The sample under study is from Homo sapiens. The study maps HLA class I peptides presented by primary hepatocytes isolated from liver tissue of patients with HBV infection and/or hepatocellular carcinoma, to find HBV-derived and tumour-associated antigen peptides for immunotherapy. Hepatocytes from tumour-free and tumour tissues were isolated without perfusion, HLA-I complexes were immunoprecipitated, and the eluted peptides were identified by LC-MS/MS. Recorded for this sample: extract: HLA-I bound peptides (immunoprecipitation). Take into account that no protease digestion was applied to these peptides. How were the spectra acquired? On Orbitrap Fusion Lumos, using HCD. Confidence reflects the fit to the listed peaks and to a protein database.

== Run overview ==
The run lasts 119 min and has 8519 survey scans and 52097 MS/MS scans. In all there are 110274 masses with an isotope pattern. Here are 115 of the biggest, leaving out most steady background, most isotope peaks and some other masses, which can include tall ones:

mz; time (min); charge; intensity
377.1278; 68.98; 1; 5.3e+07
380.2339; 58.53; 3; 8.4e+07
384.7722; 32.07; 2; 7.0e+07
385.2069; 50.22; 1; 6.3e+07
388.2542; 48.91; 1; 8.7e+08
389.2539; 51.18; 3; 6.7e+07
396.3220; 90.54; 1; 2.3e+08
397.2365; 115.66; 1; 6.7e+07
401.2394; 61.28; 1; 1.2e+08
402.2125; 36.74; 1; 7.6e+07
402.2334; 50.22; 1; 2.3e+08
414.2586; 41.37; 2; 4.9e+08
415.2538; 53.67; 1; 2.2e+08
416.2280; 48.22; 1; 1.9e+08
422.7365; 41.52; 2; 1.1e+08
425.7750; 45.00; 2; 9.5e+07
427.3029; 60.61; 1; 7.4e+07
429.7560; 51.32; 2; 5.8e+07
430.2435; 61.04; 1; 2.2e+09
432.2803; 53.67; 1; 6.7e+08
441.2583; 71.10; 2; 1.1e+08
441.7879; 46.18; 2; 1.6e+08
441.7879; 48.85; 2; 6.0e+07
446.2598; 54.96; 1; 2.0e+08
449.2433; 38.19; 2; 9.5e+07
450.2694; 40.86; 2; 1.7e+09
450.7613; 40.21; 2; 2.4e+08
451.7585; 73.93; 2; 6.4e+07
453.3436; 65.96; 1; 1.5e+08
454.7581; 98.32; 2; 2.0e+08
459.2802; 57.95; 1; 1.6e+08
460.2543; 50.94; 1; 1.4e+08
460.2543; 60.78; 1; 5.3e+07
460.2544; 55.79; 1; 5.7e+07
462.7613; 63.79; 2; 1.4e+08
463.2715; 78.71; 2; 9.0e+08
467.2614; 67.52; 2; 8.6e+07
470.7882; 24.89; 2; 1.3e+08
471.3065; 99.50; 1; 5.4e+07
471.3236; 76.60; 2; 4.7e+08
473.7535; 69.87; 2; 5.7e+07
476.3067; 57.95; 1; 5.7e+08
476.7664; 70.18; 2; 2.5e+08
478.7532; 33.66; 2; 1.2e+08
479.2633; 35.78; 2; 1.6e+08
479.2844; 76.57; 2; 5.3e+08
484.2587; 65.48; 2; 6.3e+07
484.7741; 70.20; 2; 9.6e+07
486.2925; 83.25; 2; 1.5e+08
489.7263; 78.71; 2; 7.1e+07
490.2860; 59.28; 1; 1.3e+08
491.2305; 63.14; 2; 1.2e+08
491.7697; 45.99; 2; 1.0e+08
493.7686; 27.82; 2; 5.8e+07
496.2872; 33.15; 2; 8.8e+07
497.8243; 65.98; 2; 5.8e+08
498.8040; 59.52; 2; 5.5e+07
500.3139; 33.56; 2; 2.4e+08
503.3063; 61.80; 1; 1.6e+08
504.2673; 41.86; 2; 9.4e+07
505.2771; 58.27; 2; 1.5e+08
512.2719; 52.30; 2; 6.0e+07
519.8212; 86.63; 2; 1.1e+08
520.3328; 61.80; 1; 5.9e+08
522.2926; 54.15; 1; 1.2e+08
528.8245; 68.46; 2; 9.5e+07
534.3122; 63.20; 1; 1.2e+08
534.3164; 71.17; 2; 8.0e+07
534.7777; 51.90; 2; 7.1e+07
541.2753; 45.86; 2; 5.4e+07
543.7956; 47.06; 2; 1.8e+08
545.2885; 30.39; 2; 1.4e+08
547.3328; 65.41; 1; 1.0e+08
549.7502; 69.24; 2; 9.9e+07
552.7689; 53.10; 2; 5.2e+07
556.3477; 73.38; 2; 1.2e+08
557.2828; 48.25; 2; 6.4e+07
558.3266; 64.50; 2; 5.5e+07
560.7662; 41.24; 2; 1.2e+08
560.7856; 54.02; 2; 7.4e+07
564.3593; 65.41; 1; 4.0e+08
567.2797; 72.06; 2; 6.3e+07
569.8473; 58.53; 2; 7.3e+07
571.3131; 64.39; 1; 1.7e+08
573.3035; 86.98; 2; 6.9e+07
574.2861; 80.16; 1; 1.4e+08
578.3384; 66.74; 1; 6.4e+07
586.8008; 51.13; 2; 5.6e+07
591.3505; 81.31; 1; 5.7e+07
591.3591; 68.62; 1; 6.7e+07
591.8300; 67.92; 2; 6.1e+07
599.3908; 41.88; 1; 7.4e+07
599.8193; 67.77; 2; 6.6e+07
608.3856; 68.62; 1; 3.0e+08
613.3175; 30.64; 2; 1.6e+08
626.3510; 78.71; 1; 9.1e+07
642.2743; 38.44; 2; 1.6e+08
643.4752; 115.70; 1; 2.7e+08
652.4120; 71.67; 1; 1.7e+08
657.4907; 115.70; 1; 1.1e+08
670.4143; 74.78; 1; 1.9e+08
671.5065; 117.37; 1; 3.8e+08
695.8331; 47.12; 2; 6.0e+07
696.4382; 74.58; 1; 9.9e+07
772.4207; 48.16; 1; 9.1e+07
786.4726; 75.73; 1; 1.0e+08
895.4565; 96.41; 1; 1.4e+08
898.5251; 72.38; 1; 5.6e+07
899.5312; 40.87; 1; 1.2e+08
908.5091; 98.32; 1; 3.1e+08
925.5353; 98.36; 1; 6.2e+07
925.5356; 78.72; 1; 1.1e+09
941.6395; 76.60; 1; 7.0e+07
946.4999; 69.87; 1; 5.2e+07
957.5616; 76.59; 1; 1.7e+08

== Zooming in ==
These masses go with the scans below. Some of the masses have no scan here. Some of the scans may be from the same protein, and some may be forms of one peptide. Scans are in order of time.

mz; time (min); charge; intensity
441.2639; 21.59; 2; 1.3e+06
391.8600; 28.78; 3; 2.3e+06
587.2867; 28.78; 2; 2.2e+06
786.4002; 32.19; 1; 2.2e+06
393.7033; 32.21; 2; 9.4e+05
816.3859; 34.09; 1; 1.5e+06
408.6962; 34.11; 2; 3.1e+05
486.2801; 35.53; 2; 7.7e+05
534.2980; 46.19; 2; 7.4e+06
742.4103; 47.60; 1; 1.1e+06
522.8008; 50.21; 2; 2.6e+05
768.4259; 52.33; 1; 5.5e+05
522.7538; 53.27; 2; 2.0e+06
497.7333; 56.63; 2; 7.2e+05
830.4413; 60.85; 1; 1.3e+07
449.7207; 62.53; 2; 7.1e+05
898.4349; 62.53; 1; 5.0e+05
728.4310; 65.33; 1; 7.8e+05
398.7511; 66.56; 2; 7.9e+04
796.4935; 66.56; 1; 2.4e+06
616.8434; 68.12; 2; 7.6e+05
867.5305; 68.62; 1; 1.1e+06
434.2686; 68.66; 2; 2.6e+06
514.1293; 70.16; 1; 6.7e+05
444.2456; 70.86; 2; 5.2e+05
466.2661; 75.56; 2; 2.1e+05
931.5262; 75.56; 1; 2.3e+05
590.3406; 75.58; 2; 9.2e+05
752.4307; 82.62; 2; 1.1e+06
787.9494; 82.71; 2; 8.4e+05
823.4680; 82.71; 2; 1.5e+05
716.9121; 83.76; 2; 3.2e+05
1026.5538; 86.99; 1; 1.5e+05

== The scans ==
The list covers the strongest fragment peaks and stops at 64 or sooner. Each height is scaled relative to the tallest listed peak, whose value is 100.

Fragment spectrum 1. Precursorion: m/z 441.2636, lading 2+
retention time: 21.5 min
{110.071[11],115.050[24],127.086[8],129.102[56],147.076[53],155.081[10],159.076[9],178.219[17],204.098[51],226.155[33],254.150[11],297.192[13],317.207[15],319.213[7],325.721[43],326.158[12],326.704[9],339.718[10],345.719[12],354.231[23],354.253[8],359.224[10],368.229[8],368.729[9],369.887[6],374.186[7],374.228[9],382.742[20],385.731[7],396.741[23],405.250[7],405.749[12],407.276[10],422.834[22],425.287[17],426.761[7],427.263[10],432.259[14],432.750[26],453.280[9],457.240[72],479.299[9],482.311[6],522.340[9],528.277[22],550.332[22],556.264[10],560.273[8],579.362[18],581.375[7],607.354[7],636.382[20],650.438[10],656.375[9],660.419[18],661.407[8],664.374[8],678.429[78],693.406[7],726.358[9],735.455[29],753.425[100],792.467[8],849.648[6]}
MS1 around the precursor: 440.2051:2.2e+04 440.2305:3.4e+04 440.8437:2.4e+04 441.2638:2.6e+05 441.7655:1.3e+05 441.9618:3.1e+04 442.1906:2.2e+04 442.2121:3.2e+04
Annotated peaks:
115.050  internal GG
127.086  internal PG-CO
147.076  y2
155.081  internal PG
204.098  y3
226.155  b2
254.150  internal PGV
297.192  internal PKA
339.718  b7++
354.253  b3
359.224  b8-H2O++
368.229  b8++
396.741  b9++
407.276  b4-H2O
425.287  b4
432.259  precursor-H2O++
432.750  precursor-NH3++
457.240  y6
522.340  b5
528.277  y7
550.332  internal PKAPGV
579.362  b6
650.438  a7
656.375  y8
660.419  b7-H2O
661.407  b7-NH3
678.429  b7
735.455  b8
753.425  y9
792.467  b9
Matches:
  KPKAPGVGGA (prob. 99%)
Source protein: Elastin (ELN, P15502)

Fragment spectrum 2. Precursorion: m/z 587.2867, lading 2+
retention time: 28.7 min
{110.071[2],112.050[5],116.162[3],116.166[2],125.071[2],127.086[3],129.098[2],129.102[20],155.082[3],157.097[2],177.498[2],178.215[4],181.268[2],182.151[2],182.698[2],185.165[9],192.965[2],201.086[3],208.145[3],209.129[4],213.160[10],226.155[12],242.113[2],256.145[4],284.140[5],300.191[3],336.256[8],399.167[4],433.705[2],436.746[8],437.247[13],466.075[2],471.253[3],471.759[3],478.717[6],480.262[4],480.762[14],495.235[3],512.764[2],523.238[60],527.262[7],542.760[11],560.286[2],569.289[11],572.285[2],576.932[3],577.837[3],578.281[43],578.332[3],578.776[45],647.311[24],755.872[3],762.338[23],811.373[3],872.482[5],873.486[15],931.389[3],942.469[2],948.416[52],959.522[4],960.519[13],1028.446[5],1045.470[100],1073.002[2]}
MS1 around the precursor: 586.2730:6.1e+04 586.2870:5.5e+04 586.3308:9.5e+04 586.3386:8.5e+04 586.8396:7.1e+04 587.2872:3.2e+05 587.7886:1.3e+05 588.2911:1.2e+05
Annotated peaks:
201.086  y2-H2O
208.145  b2-H2O
209.129  b2-NH3
226.155  b2
256.145  internal PW-CO
284.140  internal PW
399.167  internal PWD
523.238  y9++
527.262  b4
542.760  b9++
578.281  precursor-H2O++
578.776  precursor-NH3++
647.311  y6
762.338  y7
931.389  y8-NH3
948.416  y8
1028.446  y9-NH3
1045.470  y9
Matches:
  KPWDSRGQEA (prob. 99%)
Source protein: Sialic acid-binding Ig-like lectin 9 (SIGLEC9, Q9Y336)

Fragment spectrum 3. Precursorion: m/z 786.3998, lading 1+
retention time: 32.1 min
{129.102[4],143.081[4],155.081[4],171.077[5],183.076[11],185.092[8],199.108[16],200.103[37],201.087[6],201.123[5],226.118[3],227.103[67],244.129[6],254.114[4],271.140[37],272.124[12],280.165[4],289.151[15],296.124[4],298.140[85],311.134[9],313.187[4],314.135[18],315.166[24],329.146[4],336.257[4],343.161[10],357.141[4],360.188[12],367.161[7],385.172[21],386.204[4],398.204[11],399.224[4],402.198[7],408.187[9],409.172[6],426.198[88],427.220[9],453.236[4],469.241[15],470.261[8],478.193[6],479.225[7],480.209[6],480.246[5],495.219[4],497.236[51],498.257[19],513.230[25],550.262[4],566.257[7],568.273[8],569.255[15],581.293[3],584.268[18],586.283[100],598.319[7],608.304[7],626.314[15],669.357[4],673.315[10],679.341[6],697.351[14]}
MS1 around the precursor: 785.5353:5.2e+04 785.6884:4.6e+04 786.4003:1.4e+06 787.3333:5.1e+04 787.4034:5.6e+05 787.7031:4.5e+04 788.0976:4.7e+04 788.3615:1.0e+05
Annotated peaks:
143.081  y2-H2O
201.123  b2
271.140  y3-H2O
289.151  y3
296.124  internal SPE-H2O
298.140  internal PEA
311.134  internal EAQ-H2O
314.135  internal SPE
329.146  internal EAQ
343.161  y4-NH3
360.188  y4
385.172  internal SPEA
399.224  a4
426.198  internal PEAQ
427.220  b4
470.261  a5
480.246  b5-H2O
497.236  internal PEAQA
498.257  b5
568.273  y6-H2O
569.255  y6-NH3
586.283  y6
598.319  a6
608.304  b6-H2O
626.314  b6
669.357  a7
673.315  y7
679.341  b7-H2O
697.351  b7
Matches:
  ISPEAQAA (prob. 99%)
Source protein: Elastin (ELN, P15502)

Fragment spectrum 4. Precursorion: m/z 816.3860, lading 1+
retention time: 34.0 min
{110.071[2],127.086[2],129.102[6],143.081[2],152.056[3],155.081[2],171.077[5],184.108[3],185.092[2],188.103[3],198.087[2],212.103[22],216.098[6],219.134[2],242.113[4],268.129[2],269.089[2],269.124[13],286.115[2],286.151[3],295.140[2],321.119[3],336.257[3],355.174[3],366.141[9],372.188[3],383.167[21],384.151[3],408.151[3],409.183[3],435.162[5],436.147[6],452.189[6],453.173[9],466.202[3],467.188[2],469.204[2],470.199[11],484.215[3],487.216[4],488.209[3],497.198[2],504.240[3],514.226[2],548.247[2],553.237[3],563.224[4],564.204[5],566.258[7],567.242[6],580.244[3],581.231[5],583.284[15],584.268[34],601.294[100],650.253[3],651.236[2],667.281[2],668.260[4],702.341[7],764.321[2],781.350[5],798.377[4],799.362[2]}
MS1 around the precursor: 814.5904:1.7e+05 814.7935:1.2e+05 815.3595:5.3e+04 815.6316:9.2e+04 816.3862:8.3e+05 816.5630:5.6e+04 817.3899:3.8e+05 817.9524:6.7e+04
Annotated peaks:
184.108  internal PN-CO
188.103  a2
212.103  internal PN
216.098  b2
219.134  y2
269.124  internal PNG
286.115  internal NGN
372.188  y4-H2O
383.167  internal PNGN
409.183  b4-H2O
466.202  b5-H2O
467.188  b5-NH3
470.199  internal PNGNS
484.215  b5
487.216  y5-NH3
504.240  y5
580.244  b6-H2O
581.231  b6-NH3
583.284  y6-H2O
584.268  y6-NH3
601.294  y6
667.281  b7-H2O
668.260  b7-NH3
702.341  y7
798.377  precursor-H2O
799.362  precursor-NH3
Matches:
  NTPNGNSL (prob. 99%)
Source protein: D-3-phosphoglycerate dehydrogenase (PHGDH, O43175)

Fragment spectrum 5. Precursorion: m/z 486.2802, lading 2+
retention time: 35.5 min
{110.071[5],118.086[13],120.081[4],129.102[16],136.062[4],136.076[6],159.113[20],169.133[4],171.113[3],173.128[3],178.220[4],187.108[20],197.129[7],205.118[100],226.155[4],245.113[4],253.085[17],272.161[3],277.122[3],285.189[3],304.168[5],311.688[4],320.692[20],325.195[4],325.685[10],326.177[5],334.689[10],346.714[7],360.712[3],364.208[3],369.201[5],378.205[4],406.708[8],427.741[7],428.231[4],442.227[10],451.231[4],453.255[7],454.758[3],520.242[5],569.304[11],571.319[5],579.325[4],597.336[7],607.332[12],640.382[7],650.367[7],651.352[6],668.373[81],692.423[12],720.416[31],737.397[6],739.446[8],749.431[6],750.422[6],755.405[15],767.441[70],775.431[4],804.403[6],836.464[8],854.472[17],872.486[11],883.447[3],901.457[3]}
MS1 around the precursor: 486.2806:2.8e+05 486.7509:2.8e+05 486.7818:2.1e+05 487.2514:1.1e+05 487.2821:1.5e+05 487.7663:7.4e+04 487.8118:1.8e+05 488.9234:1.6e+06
Annotated peaks:
118.086  y1
169.133  a2
171.113  internal AV
187.108  y2-H2O
197.129  b2
205.118  y2
226.155  internal PK
272.161  internal TAV
325.685  b7-H2O++
326.177  b7-NH3++
334.689  b7++
427.741  b9++
428.231  y9-NH3++
569.304  internal PKGNTA
579.325  b6-H2O
597.336  b6
640.382  a7
650.367  b7-H2O
651.352  b7-NH3
668.373  b7
739.446  a8
749.431  b8-H2O
750.422  b8-NH3
767.441  b8
775.431  y8
836.464  b9-H2O
854.472  b9
872.486  y9
Matches:
  VPKGNTAVSV (prob. 99%)
Source protein: Secretory carrier-associated membrane protein 3 (SCAMP3, O14828)

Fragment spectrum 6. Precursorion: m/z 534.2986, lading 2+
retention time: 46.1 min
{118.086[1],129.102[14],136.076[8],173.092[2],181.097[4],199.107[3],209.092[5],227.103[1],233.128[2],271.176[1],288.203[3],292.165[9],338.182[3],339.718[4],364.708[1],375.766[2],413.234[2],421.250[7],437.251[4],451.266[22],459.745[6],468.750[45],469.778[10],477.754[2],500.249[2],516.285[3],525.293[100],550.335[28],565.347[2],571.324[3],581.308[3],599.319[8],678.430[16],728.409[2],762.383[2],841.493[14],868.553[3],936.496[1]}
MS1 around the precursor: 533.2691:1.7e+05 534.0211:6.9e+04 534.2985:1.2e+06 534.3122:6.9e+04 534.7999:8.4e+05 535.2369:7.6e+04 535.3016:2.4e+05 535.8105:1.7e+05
Annotated peaks:
136.076  immonium Y
199.107  a2
209.092  b2-H2O
227.103  b2
271.176  y2-NH3
288.203  y2
292.165  internal YK
339.718  y5++
421.250  y6++
451.266  y3
459.745  b7-H2O++
468.750  b7++
469.778  y7++
500.249  b4-H2O
525.293  precursor-H2O++
550.335  y4
599.319  b5-H2O
678.430  y5
762.383  b6-H2O
841.493  y6
936.496  b7
Matches:
  EPYKVYRI (prob. 99%)
Source protein: Interferon regulatory factor 8 (IRF8, Q02556)

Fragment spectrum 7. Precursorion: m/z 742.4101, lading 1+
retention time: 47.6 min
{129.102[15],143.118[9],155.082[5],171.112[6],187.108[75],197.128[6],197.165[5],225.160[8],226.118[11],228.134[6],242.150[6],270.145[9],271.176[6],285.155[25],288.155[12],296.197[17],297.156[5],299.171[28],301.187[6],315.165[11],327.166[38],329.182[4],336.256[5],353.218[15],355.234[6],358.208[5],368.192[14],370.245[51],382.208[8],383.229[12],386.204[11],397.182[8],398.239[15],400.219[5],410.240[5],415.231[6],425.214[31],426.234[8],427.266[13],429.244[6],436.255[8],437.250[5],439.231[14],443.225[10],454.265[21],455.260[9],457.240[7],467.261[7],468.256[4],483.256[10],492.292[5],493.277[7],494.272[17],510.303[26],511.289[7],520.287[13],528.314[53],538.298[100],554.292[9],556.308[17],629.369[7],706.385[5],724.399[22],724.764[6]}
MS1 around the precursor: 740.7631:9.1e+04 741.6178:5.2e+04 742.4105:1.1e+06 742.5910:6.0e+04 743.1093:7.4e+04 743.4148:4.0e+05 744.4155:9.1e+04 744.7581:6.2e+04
Annotated peaks:
143.118  a2
171.112  b2
187.108  y2
228.134  internal AGV
242.150  b3
270.145  y3-H2O
271.176  a4
285.155  internal AGVG
288.155  y3
299.171  b4
315.165  internal GVGT
327.166  y4-H2O
370.245  a5
398.239  b5
426.234  y5-H2O
427.266  a6
437.250  b6-H2O
455.260  b6
483.256  y6-H2O
528.314  a7
538.298  b7-H2O
554.292  y7-H2O
556.308  b7
724.399  precursor-H2O
Matches:
  GIAGVGTPA (prob. 99%)
Source protein: Elastin (ELN, P15502)

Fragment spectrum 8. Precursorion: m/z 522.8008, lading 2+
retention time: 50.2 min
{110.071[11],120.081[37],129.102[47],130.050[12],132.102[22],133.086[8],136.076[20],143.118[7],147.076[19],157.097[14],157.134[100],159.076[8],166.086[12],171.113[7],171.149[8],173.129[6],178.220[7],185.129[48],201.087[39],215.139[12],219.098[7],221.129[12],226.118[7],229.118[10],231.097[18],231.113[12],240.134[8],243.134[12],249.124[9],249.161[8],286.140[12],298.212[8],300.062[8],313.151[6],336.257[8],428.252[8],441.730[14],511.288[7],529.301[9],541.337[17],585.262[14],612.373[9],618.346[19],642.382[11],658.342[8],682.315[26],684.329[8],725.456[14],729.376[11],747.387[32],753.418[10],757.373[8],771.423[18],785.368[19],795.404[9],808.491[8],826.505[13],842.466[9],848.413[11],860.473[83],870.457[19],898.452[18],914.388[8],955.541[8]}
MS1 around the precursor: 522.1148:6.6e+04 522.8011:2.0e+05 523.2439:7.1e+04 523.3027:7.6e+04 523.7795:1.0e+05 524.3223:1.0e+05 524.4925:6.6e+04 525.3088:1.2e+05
Annotated peaks:
157.134  a2
185.129  b2
201.087  y2-H2O
219.098  y2
298.212  b3
428.252  internal LEKG
612.373  b6
618.346  y6
725.456  b7
729.376  y7-H2O
747.387  y7
808.491  b8-H2O
826.505  b8
842.466  y8-H2O
860.473  y8
955.541  b9
Matches:
  ALLEKGITEA (prob. 99%)
Source protein: Lysine-specific demethylase 5C (KDM5C, P41229)

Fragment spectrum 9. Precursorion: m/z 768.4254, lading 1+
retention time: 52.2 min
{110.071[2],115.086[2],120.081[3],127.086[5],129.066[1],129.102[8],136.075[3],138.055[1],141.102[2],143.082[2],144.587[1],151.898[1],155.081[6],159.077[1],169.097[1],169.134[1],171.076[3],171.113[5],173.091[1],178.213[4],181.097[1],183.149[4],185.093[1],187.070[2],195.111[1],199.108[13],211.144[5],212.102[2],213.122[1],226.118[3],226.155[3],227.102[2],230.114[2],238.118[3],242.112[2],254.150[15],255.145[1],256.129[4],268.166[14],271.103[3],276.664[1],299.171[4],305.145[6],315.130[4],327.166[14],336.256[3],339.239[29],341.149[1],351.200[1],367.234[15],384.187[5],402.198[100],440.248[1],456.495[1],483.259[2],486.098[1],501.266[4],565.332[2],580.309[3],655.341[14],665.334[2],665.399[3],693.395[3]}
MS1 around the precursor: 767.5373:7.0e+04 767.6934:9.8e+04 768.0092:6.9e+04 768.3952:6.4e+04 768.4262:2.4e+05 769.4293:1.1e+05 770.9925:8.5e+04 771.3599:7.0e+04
Annotated peaks:
127.086  internal PG-CO
129.066  y2-H2O
155.081  internal PG
159.077  internal TG
171.113  internal PT-CO
181.097  internal PT-H2O
183.149  a2
199.108  internal PT
211.144  b2
212.102  internal TGA-H2O
230.114  internal TGA
238.118  internal PTG-H2O
254.150  internal PGV
256.129  internal PTG
268.166  b3
305.145  y4
327.166  internal PTGA
339.239  a4
351.200  internal PGVP
367.234  b4
384.187  y5-H2O
402.198  y5
483.259  y6-H2O
501.266  y6
565.332  b6
655.341  y8
665.399  a8
693.395  b8
Matches:
  LPGVPTGAG (prob. 99%)
Source protein: Elastin (ELN, P15502)

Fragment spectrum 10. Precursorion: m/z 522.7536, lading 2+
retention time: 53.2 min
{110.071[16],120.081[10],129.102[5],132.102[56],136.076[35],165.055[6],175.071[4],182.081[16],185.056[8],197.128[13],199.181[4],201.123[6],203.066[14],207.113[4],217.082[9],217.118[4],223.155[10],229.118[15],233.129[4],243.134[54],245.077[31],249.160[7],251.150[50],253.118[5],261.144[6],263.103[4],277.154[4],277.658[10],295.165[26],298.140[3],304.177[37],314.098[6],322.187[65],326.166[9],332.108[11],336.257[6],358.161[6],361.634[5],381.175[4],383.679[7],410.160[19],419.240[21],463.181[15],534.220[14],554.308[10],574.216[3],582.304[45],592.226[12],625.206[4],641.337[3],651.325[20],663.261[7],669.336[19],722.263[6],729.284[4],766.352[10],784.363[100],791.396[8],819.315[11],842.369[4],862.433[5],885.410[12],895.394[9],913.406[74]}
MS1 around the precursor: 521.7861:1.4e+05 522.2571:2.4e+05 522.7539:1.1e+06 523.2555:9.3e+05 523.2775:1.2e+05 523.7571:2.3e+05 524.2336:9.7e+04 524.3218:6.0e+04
Annotated peaks:
110.071  immonium H
132.102  y1
136.076  immonium Y
175.071  internal SD-CO
185.056  internal SD-H2O
203.066  internal SD
217.082  internal DE-CO
223.155  a2
243.134  y2-H2O
245.077  internal DE
251.150  b2
261.144  y2
304.177  b3-H2O
314.098  internal SDE-H2O
322.187  b3
326.166  b6-H2O++
332.108  internal SDE
358.161  y3-H2O
383.679  b7-H2O++
419.240  b4
463.181  internal PYSD
554.308  a5
582.304  b5
592.226  internal PYSDE
641.337  a6
651.325  b6-H2O
669.336  b6
766.352  b7-H2O
784.363  b7
885.410  a8
895.394  b8-H2O
913.406  b8
Matches:
  HLAPYSDEL (prob. 99%)
Source protein: Apolipoprotein A-I (APOA1, P02647)

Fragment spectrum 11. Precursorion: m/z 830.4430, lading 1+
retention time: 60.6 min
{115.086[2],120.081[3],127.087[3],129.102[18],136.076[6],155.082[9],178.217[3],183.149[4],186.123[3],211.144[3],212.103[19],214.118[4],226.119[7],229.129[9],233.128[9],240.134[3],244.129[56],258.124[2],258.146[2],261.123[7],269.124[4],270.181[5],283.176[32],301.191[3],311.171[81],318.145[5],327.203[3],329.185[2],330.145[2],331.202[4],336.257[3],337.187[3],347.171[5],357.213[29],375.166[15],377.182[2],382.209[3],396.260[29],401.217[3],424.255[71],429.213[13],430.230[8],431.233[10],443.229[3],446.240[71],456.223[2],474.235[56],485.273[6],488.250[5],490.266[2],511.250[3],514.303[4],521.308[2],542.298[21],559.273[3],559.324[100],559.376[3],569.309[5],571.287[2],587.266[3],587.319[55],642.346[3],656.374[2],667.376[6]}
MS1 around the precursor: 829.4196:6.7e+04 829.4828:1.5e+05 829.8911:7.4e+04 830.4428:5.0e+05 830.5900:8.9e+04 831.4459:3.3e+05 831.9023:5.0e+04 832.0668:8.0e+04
Annotated peaks:
136.076  immonium Y
212.103  internal PGG
214.118  internal GGV
226.119  y3-H2O
233.128  a2
244.129  y3
261.123  b2
270.181  internal GVL
311.171  internal PGGV
318.145  b3
327.203  internal GGVL
347.171  a4
357.213  y4
375.166  b4
424.255  internal PGGVL
446.240  a5
456.223  b5-H2O
474.235  b5
521.308  internal PGGVLP
559.324  a6
569.309  b6-H2O
587.319  b6
667.376  y8
Matches:
  YPGGVLPGA (prob. 99%)
Source protein: Elastin (ELN, P15502)

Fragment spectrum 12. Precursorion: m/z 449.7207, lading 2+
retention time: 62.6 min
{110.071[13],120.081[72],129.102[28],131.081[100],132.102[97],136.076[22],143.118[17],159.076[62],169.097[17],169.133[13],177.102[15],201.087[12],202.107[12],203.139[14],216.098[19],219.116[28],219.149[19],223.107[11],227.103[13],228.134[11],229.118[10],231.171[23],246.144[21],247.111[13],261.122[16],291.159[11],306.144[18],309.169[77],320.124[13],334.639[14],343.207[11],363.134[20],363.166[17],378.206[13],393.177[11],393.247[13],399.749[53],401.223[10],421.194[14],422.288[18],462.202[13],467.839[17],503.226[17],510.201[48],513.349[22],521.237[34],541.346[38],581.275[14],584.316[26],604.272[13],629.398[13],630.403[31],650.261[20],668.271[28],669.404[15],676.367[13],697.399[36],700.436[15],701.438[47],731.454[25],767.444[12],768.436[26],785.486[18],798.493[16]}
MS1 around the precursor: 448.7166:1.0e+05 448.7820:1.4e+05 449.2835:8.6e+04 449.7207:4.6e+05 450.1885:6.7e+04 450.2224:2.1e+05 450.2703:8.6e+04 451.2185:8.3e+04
Annotated peaks:
120.081  immonium F
131.081  a2
132.102  y1
159.076  b2
231.171  y2
306.144  b3
363.134  internal SQM(ox)
363.166  internal FSQ
378.206  y3
393.177  b4
462.202  internal SQM(ox)V
503.226  b5-H2O
510.201  internal FSQM(ox)
521.237  b5
604.272  b6-CH4SO
650.261  b6-H2O
668.271  b6
676.367  y6-CH4SO
Matches:
  SAFSQM(ox)VI (prob. 99%)
Source protein: Interferon regulatory factor 8 (IRF8, Q02556)

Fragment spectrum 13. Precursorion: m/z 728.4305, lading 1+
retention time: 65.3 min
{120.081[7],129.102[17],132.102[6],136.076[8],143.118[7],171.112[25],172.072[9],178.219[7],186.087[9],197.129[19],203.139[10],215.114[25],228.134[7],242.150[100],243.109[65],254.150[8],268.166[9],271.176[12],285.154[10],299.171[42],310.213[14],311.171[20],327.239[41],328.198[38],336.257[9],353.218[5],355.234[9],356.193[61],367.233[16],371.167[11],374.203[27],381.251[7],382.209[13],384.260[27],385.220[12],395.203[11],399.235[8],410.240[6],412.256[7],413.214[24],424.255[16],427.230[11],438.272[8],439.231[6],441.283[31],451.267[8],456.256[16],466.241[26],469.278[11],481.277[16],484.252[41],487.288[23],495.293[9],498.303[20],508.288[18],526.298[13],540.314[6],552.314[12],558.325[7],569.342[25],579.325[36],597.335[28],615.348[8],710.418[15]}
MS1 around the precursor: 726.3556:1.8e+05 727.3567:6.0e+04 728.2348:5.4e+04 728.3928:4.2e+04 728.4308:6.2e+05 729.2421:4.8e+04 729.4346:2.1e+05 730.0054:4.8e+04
Annotated peaks:
132.102  y1
143.118  a2
171.112  b2
172.072  internal GGG
186.087  internal GGA
203.139  y2
228.134  internal LGG
242.150  b3
243.109  internal GGGA
285.154  internal LGGG
299.171  y4-H2O
327.239  a4
355.234  b4
374.203  y5
384.260  a5
412.256  b5
441.283  a6
451.267  b6-H2O
469.278  b6
487.288  y6
498.303  a7
508.288  b7-H2O
526.298  b7
558.325  y7
569.342  a8
579.325  b8-H2O
597.335  b8
615.348  y8
710.418  precursor-H2O
Matches:
  LGALGGGAL (prob. 99%)
Source protein: Elastin (ELN, P15502)

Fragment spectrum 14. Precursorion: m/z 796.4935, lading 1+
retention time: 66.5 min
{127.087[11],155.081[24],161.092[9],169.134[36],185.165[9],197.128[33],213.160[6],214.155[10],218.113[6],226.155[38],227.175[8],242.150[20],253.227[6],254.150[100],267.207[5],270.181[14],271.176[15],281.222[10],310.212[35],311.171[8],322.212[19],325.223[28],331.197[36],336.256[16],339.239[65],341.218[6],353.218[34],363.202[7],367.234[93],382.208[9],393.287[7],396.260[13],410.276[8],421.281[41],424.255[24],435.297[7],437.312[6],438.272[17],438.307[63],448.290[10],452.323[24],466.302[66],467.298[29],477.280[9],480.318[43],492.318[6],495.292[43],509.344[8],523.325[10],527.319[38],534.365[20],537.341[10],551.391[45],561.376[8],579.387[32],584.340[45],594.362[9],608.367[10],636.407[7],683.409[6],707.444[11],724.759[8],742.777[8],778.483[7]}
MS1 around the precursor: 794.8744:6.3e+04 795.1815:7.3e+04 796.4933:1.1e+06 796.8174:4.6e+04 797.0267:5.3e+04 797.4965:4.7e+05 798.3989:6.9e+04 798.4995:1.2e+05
Annotated peaks:
161.092  y2
185.165  a2
213.160  b2
218.113  y3
242.150  internal LGA
254.150  internal VGP
270.181  b3
310.212  internal PVL
331.197  y4
339.239  a4
341.218  internal VLGA
353.218  internal VGPV
367.234  b4
438.272  internal PVLGA
438.307  a5
448.290  b5-H2O
466.302  b5
527.319  y6
551.391  a6
561.376  b6-H2O
579.387  b6
584.340  y7
636.407  b7
683.409  y8
707.444  b8
778.483  precursor-H2O
Matches:
  LVGPVLGAA (prob. 99%)
Source protein: Disintegrin and metalloproteinase domain-containing protein 9 (ADAM9, Q13443)

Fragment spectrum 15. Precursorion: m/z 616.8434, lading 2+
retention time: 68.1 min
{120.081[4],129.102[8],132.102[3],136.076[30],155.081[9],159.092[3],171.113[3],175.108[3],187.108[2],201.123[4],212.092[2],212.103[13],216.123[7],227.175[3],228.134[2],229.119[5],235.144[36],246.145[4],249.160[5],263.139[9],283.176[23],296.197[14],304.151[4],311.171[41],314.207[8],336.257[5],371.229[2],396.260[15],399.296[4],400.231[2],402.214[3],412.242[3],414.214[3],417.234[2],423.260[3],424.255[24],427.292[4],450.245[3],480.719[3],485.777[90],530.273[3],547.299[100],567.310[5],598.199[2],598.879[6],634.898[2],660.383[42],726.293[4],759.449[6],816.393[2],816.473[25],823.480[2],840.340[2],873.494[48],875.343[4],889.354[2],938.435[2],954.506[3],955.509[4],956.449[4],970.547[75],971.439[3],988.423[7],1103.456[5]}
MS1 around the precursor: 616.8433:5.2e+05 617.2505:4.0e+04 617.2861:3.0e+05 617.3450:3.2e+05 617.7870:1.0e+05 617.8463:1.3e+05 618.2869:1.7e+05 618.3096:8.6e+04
Annotated peaks:
120.081  immonium F
136.076  immonium Y
155.081  internal PG
212.103  internal PGG
235.144  a2
263.139  b2
311.171  internal PGGV
400.231  y8-NH3++
424.255  internal PGGVL
450.245  y4
485.777  y10++
530.273  y5-NH3
547.299  y5
567.310  y11++
660.383  y6
759.449  y7
816.473  y8
873.494  y9
970.547  y10
Matches:
  VYPGGVLPGARF (prob. 99%)
Source protein: Elastin (ELN, P15502)

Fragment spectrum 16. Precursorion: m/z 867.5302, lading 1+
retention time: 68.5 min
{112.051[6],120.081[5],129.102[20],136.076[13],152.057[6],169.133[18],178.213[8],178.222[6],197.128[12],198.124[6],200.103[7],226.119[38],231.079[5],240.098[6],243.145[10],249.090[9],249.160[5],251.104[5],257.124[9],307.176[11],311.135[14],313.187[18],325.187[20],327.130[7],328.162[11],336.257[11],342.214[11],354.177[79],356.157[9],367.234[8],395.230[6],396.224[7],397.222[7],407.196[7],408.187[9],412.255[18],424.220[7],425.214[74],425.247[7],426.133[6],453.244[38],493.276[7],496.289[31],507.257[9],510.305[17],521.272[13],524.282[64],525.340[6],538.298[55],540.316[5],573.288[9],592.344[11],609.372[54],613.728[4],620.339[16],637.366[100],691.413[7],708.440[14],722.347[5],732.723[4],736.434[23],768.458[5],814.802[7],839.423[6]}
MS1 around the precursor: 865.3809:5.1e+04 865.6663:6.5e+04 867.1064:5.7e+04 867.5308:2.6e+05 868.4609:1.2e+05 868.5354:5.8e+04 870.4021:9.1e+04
Annotated peaks:
169.133  a2
197.128  b2
313.187  internal QAL
325.187  b3
328.162  internal QQA
354.177  internal PQQ
412.255  internal QALV
425.214  internal PQQA
425.247  a4
453.244  b4
496.289  a5
507.257  b5-NH3
524.282  b5
538.298  internal PQQAL
609.372  a6
620.339  b6-NH3
637.366  b6
708.440  a7
736.434  b7
768.458  y7
Matches:
  VPQQALVI (prob. 95%)
Source protein: Sodium/potassium-transporting ATPase subunit alpha-1 (ATP1A1, P05023) (or a close relative)

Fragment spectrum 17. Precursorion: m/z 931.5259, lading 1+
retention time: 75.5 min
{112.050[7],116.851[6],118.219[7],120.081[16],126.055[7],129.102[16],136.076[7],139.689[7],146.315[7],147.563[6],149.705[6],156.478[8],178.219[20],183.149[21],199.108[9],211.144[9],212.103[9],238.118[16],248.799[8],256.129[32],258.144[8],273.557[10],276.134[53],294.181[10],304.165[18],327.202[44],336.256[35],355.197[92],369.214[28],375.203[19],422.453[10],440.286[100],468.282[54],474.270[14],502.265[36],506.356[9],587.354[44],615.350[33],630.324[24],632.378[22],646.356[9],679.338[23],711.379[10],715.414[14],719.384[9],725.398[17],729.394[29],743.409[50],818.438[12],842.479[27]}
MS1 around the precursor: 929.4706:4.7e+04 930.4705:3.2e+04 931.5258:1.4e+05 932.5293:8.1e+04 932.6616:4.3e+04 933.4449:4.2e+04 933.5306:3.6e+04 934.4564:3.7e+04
Annotated peaks:
120.081  immonium F
183.149  a2
211.144  b2
238.118  internal PTG-H2O
256.129  internal PTG
258.144  internal TGV
304.165  internal GVF
355.197  internal PTGV
369.214  b4
375.203  internal VFQ
440.286  a5
468.282  b5
474.270  internal VFQV
502.265  internal PTGVF
587.354  a6
615.350  b6
630.324  internal PTGVFQ
715.414  a7
725.398  b7-H2O
743.409  b7
818.438  y8
842.479  b8
Matches:
  LPTGVFQVA (prob. 99%)
Source protein: PHD finger protein 11 (PHF11, Q9UIL8)

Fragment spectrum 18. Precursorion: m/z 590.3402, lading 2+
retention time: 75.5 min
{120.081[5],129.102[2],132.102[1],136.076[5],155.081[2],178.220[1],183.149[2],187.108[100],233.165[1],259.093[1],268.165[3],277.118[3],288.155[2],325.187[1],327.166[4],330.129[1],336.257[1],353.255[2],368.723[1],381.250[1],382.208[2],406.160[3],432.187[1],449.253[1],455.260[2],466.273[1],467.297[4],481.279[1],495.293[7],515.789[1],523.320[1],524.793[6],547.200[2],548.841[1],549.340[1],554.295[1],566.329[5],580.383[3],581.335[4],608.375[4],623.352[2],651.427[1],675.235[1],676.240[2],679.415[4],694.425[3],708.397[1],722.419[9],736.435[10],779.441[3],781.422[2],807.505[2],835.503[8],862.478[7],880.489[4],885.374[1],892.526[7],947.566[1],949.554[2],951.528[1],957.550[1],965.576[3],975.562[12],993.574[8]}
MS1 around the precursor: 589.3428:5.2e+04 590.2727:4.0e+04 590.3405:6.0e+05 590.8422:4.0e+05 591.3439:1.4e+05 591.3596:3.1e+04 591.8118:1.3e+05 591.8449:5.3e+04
Against scan 7, the neutral mass is about 437.26 Da heavier. Recurring here: scan 7's y2 and y3. Moved by the same mass: that scan's b2 to 608.375 (b7 here), b3 to 679.415 (b8 here), b4 to 736.435 (b9 here), b5 to 835.503 (b10 here), b6 to 892.526 (b11 here).
Annotated peaks:
155.081  internal PG
183.149  a2
187.108  y2
268.165  b3
288.155  y3
325.187  internal PGIG
327.166  y4-H2O
353.255  a4
381.250  b4
382.208  internal PGIGG
467.297  a6
495.293  b6
554.295  y7-H2O
580.383  a7
581.335  precursor-H2O++
608.375  b7
679.415  b8
736.435  b9
781.422  y10-H2O
807.505  a10
835.503  b10
892.526  b11
951.528  y12-H2O
965.576  a12
975.562  b12-H2O
993.574  b12
Matches:
  IPGIGGIAGVGTPA (prob. 99%)
Source protein: Elastin (ELN, P15502)

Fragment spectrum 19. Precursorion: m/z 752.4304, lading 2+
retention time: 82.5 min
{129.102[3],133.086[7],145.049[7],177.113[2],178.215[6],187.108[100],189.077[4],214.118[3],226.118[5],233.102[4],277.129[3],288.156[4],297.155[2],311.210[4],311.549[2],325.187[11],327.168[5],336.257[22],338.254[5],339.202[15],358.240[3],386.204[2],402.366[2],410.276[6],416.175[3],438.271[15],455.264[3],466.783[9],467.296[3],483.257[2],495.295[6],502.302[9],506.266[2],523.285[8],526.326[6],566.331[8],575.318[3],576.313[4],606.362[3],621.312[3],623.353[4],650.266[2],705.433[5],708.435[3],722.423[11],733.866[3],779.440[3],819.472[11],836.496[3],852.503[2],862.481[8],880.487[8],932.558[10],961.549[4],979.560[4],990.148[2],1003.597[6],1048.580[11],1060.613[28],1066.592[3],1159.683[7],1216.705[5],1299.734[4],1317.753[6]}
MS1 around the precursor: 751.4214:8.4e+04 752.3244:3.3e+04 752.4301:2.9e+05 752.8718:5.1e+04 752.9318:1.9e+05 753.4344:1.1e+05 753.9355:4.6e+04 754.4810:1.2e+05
Against scan 18, this peptide measures about 324.18 Da heavier. Shared peaks include that scan's y2 and y3. Shifted by that mass: that scan's b4 to 705.433 (b8 here), b6 to 819.472 (b10 here), b7 to 932.558 (b11 here), b8 to 1003.597 (b12 here), b9 to 1060.613 (b13 here).
Annotated peaks:
187.108  y2
214.118  internal GVG
226.118  internal PGA
288.156  y3
325.187  b4
327.168  y4-H2O
339.202  internal PGAI
410.276  a5
438.271  b5
483.257  y6-H2O
495.295  internal PGIGGI
705.433  b8
819.472  b10
932.558  b11
1003.597  b12
1048.580  y13-H2O
1060.613  b13
1066.592  y13
1159.683  b14
1216.705  b15
1299.734  b16-H2O
1317.753  b16
Matches:
  VPGAIPGIGGIAGVGTPA (prob. 99%)
Source protein: Elastin (ELN, P15502)

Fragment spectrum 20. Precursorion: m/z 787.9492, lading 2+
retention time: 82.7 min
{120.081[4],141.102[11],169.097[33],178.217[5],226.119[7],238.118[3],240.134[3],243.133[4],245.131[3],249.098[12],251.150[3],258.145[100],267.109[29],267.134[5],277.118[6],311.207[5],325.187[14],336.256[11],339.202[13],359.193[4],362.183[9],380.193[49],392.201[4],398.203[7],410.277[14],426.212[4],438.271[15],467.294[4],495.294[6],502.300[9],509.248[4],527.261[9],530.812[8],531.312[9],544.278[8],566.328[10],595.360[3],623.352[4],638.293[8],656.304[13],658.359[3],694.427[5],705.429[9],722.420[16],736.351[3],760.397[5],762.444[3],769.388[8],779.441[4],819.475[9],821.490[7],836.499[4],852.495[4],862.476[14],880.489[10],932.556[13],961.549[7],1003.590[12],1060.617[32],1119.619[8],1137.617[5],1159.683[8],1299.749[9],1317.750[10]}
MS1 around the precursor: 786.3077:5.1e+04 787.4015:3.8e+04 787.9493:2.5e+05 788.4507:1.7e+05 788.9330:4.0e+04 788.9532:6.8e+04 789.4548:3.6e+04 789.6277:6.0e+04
Compared with scan 19, the neutral mass is about 71.04 Da heavier. Shared peaks include scan 19's b5, b8, b10, b11, b12, b13, b14 and b16. Moved by the same mass: that scan's y2 to 258.145 (y3 here), y3 to 359.193 (y4 here), y13 to 1137.617 (y14 here).
Annotated peaks:
226.119  internal PGA
240.134  y3-H2O
258.145  y3
325.187  b4
339.202  internal PGAI
359.193  y4
398.203  y5-H2O
410.277  a5
438.271  b5
495.294  internal PGIGGI
705.429  b8
762.444  b9
779.441  precursor-NH3++
819.475  b10
932.556  b11
1003.590  b12
1060.617  b13
1119.619  y14-H2O
1137.617  y14
1159.683  b14
1299.749  b16-H2O
1317.750  b16
Matches:
  VPGAIPGIGGIAGVGTPAA (prob. 99%)
Source protein: Elastin (ELN, P15502)

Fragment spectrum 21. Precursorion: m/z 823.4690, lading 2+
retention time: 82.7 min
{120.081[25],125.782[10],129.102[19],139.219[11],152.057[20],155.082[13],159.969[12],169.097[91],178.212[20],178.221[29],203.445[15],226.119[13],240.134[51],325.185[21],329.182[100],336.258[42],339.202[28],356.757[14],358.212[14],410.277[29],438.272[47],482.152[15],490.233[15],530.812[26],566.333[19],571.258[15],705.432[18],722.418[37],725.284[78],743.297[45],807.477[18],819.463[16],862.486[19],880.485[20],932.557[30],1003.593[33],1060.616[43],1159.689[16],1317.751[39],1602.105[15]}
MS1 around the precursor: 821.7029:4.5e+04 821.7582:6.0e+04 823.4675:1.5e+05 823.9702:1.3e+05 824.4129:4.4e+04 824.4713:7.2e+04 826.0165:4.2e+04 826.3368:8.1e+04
Against scan 20, the neutral mass is about 71.04 Da heavier. The peaks in common include that scan's b4, b5, b8, b11, b12, b13, b14 and b16. Shifted by that mass: that scan's y3 to 329.182 (y4 here).
Annotated peaks:
226.119  internal PGA
240.134  internal PAA
325.185  b4
329.182  y4
339.202  internal PGAI
410.277  a5
438.272  b5
705.432  b8
932.557  b11
1003.593  b12
1060.616  b13
1159.689  b14
1317.751  b16
Matches:
  VPGAIPGIGGIAGVGTPAAA (prob. 90%)
Source protein: Elastin (ELN, P15502)

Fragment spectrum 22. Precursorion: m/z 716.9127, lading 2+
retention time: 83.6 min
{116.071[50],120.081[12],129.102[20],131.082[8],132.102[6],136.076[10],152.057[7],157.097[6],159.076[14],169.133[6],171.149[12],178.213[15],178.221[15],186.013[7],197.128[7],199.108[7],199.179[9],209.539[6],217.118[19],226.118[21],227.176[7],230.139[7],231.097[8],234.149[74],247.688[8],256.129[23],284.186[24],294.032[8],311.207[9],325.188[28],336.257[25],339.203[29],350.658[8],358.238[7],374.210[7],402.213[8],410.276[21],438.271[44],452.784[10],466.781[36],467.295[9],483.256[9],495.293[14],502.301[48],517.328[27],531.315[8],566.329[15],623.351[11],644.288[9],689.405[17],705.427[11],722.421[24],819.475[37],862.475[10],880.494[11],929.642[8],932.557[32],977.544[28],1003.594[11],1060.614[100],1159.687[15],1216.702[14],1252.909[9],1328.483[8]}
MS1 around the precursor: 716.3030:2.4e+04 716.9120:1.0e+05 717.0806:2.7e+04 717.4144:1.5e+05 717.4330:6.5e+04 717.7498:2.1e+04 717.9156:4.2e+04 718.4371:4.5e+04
Relative to scan 19, the neutral mass is about 71.04 Da lighter. Shared peaks include that scan's b5, b8, b10, b11, b12, b13, b14 and b15. Shifted by that mass: scan 19's y2 to 116.071 (y1 here), y3 to 217.118 (y2 here).
Annotated peaks:
116.071  y1
169.133  a2
197.128  b2
199.108  y2-H2O
217.118  y2
226.118  internal PGA
256.129  y3-H2O
325.188  b4
339.203  internal PGAI
410.276  a5
438.271  b5
483.256  y6-H2O
495.293  internal PGIGGI
705.427  b8
819.475  b10
880.494  y11-H2O
932.557  b11
977.544  y12-H2O
1003.594  b12
1060.614  b13
1159.687  b14
1216.702  b15
Matches:
  VPGAIPGIGGIAGVGTP (prob. 98%)
Source protein: Elastin (ELN, P15502)

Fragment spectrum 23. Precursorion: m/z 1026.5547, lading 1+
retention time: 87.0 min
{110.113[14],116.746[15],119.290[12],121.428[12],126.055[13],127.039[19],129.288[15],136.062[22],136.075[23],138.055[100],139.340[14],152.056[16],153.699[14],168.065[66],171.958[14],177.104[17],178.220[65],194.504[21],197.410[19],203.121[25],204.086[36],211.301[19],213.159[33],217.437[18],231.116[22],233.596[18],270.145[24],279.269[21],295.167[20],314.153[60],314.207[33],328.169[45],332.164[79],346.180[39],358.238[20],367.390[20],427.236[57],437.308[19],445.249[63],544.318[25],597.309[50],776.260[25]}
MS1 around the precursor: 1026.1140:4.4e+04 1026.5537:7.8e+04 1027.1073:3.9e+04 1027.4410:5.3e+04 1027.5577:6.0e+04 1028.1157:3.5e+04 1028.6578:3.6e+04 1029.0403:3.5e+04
Annotated peaks:
136.075  immonium Y
203.121  a2
231.116  b2
295.167  y2
314.207  internal TLV
328.169  internal MTL-H2O
332.164  b3
346.180  internal MTL
427.236  b4-H2O
445.249  b4
544.318  b5
Matches:
  VMTLVSTYL (prob. 98%)
Source protein: Translocon-associated protein subunit gamma (SSR3, Q9UNL2)

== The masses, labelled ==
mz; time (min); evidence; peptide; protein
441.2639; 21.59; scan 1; KPKAPGVGGA; ELN
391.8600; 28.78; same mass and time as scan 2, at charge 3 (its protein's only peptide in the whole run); KPWDSRGQEA; SIGLEC9 (rests on one peptide)
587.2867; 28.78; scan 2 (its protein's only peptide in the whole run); KPWDSRGQEA; SIGLEC9 (rests on one peptide)
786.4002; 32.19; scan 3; ISPEAQAA; ELN
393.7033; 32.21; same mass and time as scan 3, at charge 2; ISPEAQAA; ELN
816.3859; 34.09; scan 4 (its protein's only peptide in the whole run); NTPNGNSL; PHGDH (rests on one peptide)
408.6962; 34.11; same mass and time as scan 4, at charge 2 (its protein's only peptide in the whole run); NTPNGNSL; PHGDH (rests on one peptide)
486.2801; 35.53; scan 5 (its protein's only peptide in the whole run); VPKGNTAVSV; SCAMP3 (rests on one peptide)
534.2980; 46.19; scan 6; EPYKVYRI; IRF8
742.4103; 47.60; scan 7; GIAGVGTPA; ELN
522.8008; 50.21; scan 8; ALLEKGITEA; KDM5C
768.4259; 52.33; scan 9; LPGVPTGAG; ELN
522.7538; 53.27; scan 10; HLAPYSDEL; APOA1
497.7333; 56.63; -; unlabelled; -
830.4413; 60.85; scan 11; YPGGVLPGA; ELN
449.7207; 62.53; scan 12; SAFSQM(ox)VI; IRF8
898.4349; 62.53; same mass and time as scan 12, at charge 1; SAFSQM(ox)VI; IRF8
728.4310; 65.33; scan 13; LGALGGGAL; ELN
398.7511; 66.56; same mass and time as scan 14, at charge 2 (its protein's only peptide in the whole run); LVGPVLGAA; ADAM9 (rests on one peptide)
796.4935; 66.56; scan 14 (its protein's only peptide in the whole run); LVGPVLGAA; ADAM9 (rests on one peptide)
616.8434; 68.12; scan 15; VYPGGVLPGARF; ELN
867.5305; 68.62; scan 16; VPQQALVI; ATP1A1 (or a close relative)
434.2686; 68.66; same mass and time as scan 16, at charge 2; VPQQALVI; ATP1A1 (or a close relative)
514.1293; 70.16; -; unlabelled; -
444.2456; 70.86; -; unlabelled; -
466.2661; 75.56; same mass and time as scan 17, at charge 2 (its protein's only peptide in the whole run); LPTGVFQVA; PHF11 (rests on one peptide)
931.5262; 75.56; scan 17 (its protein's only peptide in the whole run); LPTGVFQVA; PHF11 (rests on one peptide)
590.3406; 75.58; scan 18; IPGIGGIAGVGTPA; ELN
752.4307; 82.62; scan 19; VPGAIPGIGGIAGVGTPA; ELN
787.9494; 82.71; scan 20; VPGAIPGIGGIAGVGTPAA; ELN
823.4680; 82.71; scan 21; VPGAIPGIGGIAGVGTPAAA; ELN
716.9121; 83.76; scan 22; VPGAIPGIGGIAGVGTP; ELN
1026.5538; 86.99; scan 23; VMTLVSTYL; SSR3

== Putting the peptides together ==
- Scans 1, 3, 7, 9, 11, 13, 15, 18, 19, 20, 21 and 22: 12 peptides of Elastin (ELN, P15502). These scans cover residues 48-56, 149-160, 166-174, 176-185, 285-304 and 437-444 of its 786 residues.
- Scans 6 and 12: 2 peptides of Interferon regulatory factor 8 (IRF8, Q02556). These scans cover residues 105-112 and 200-207 of its 426 residues.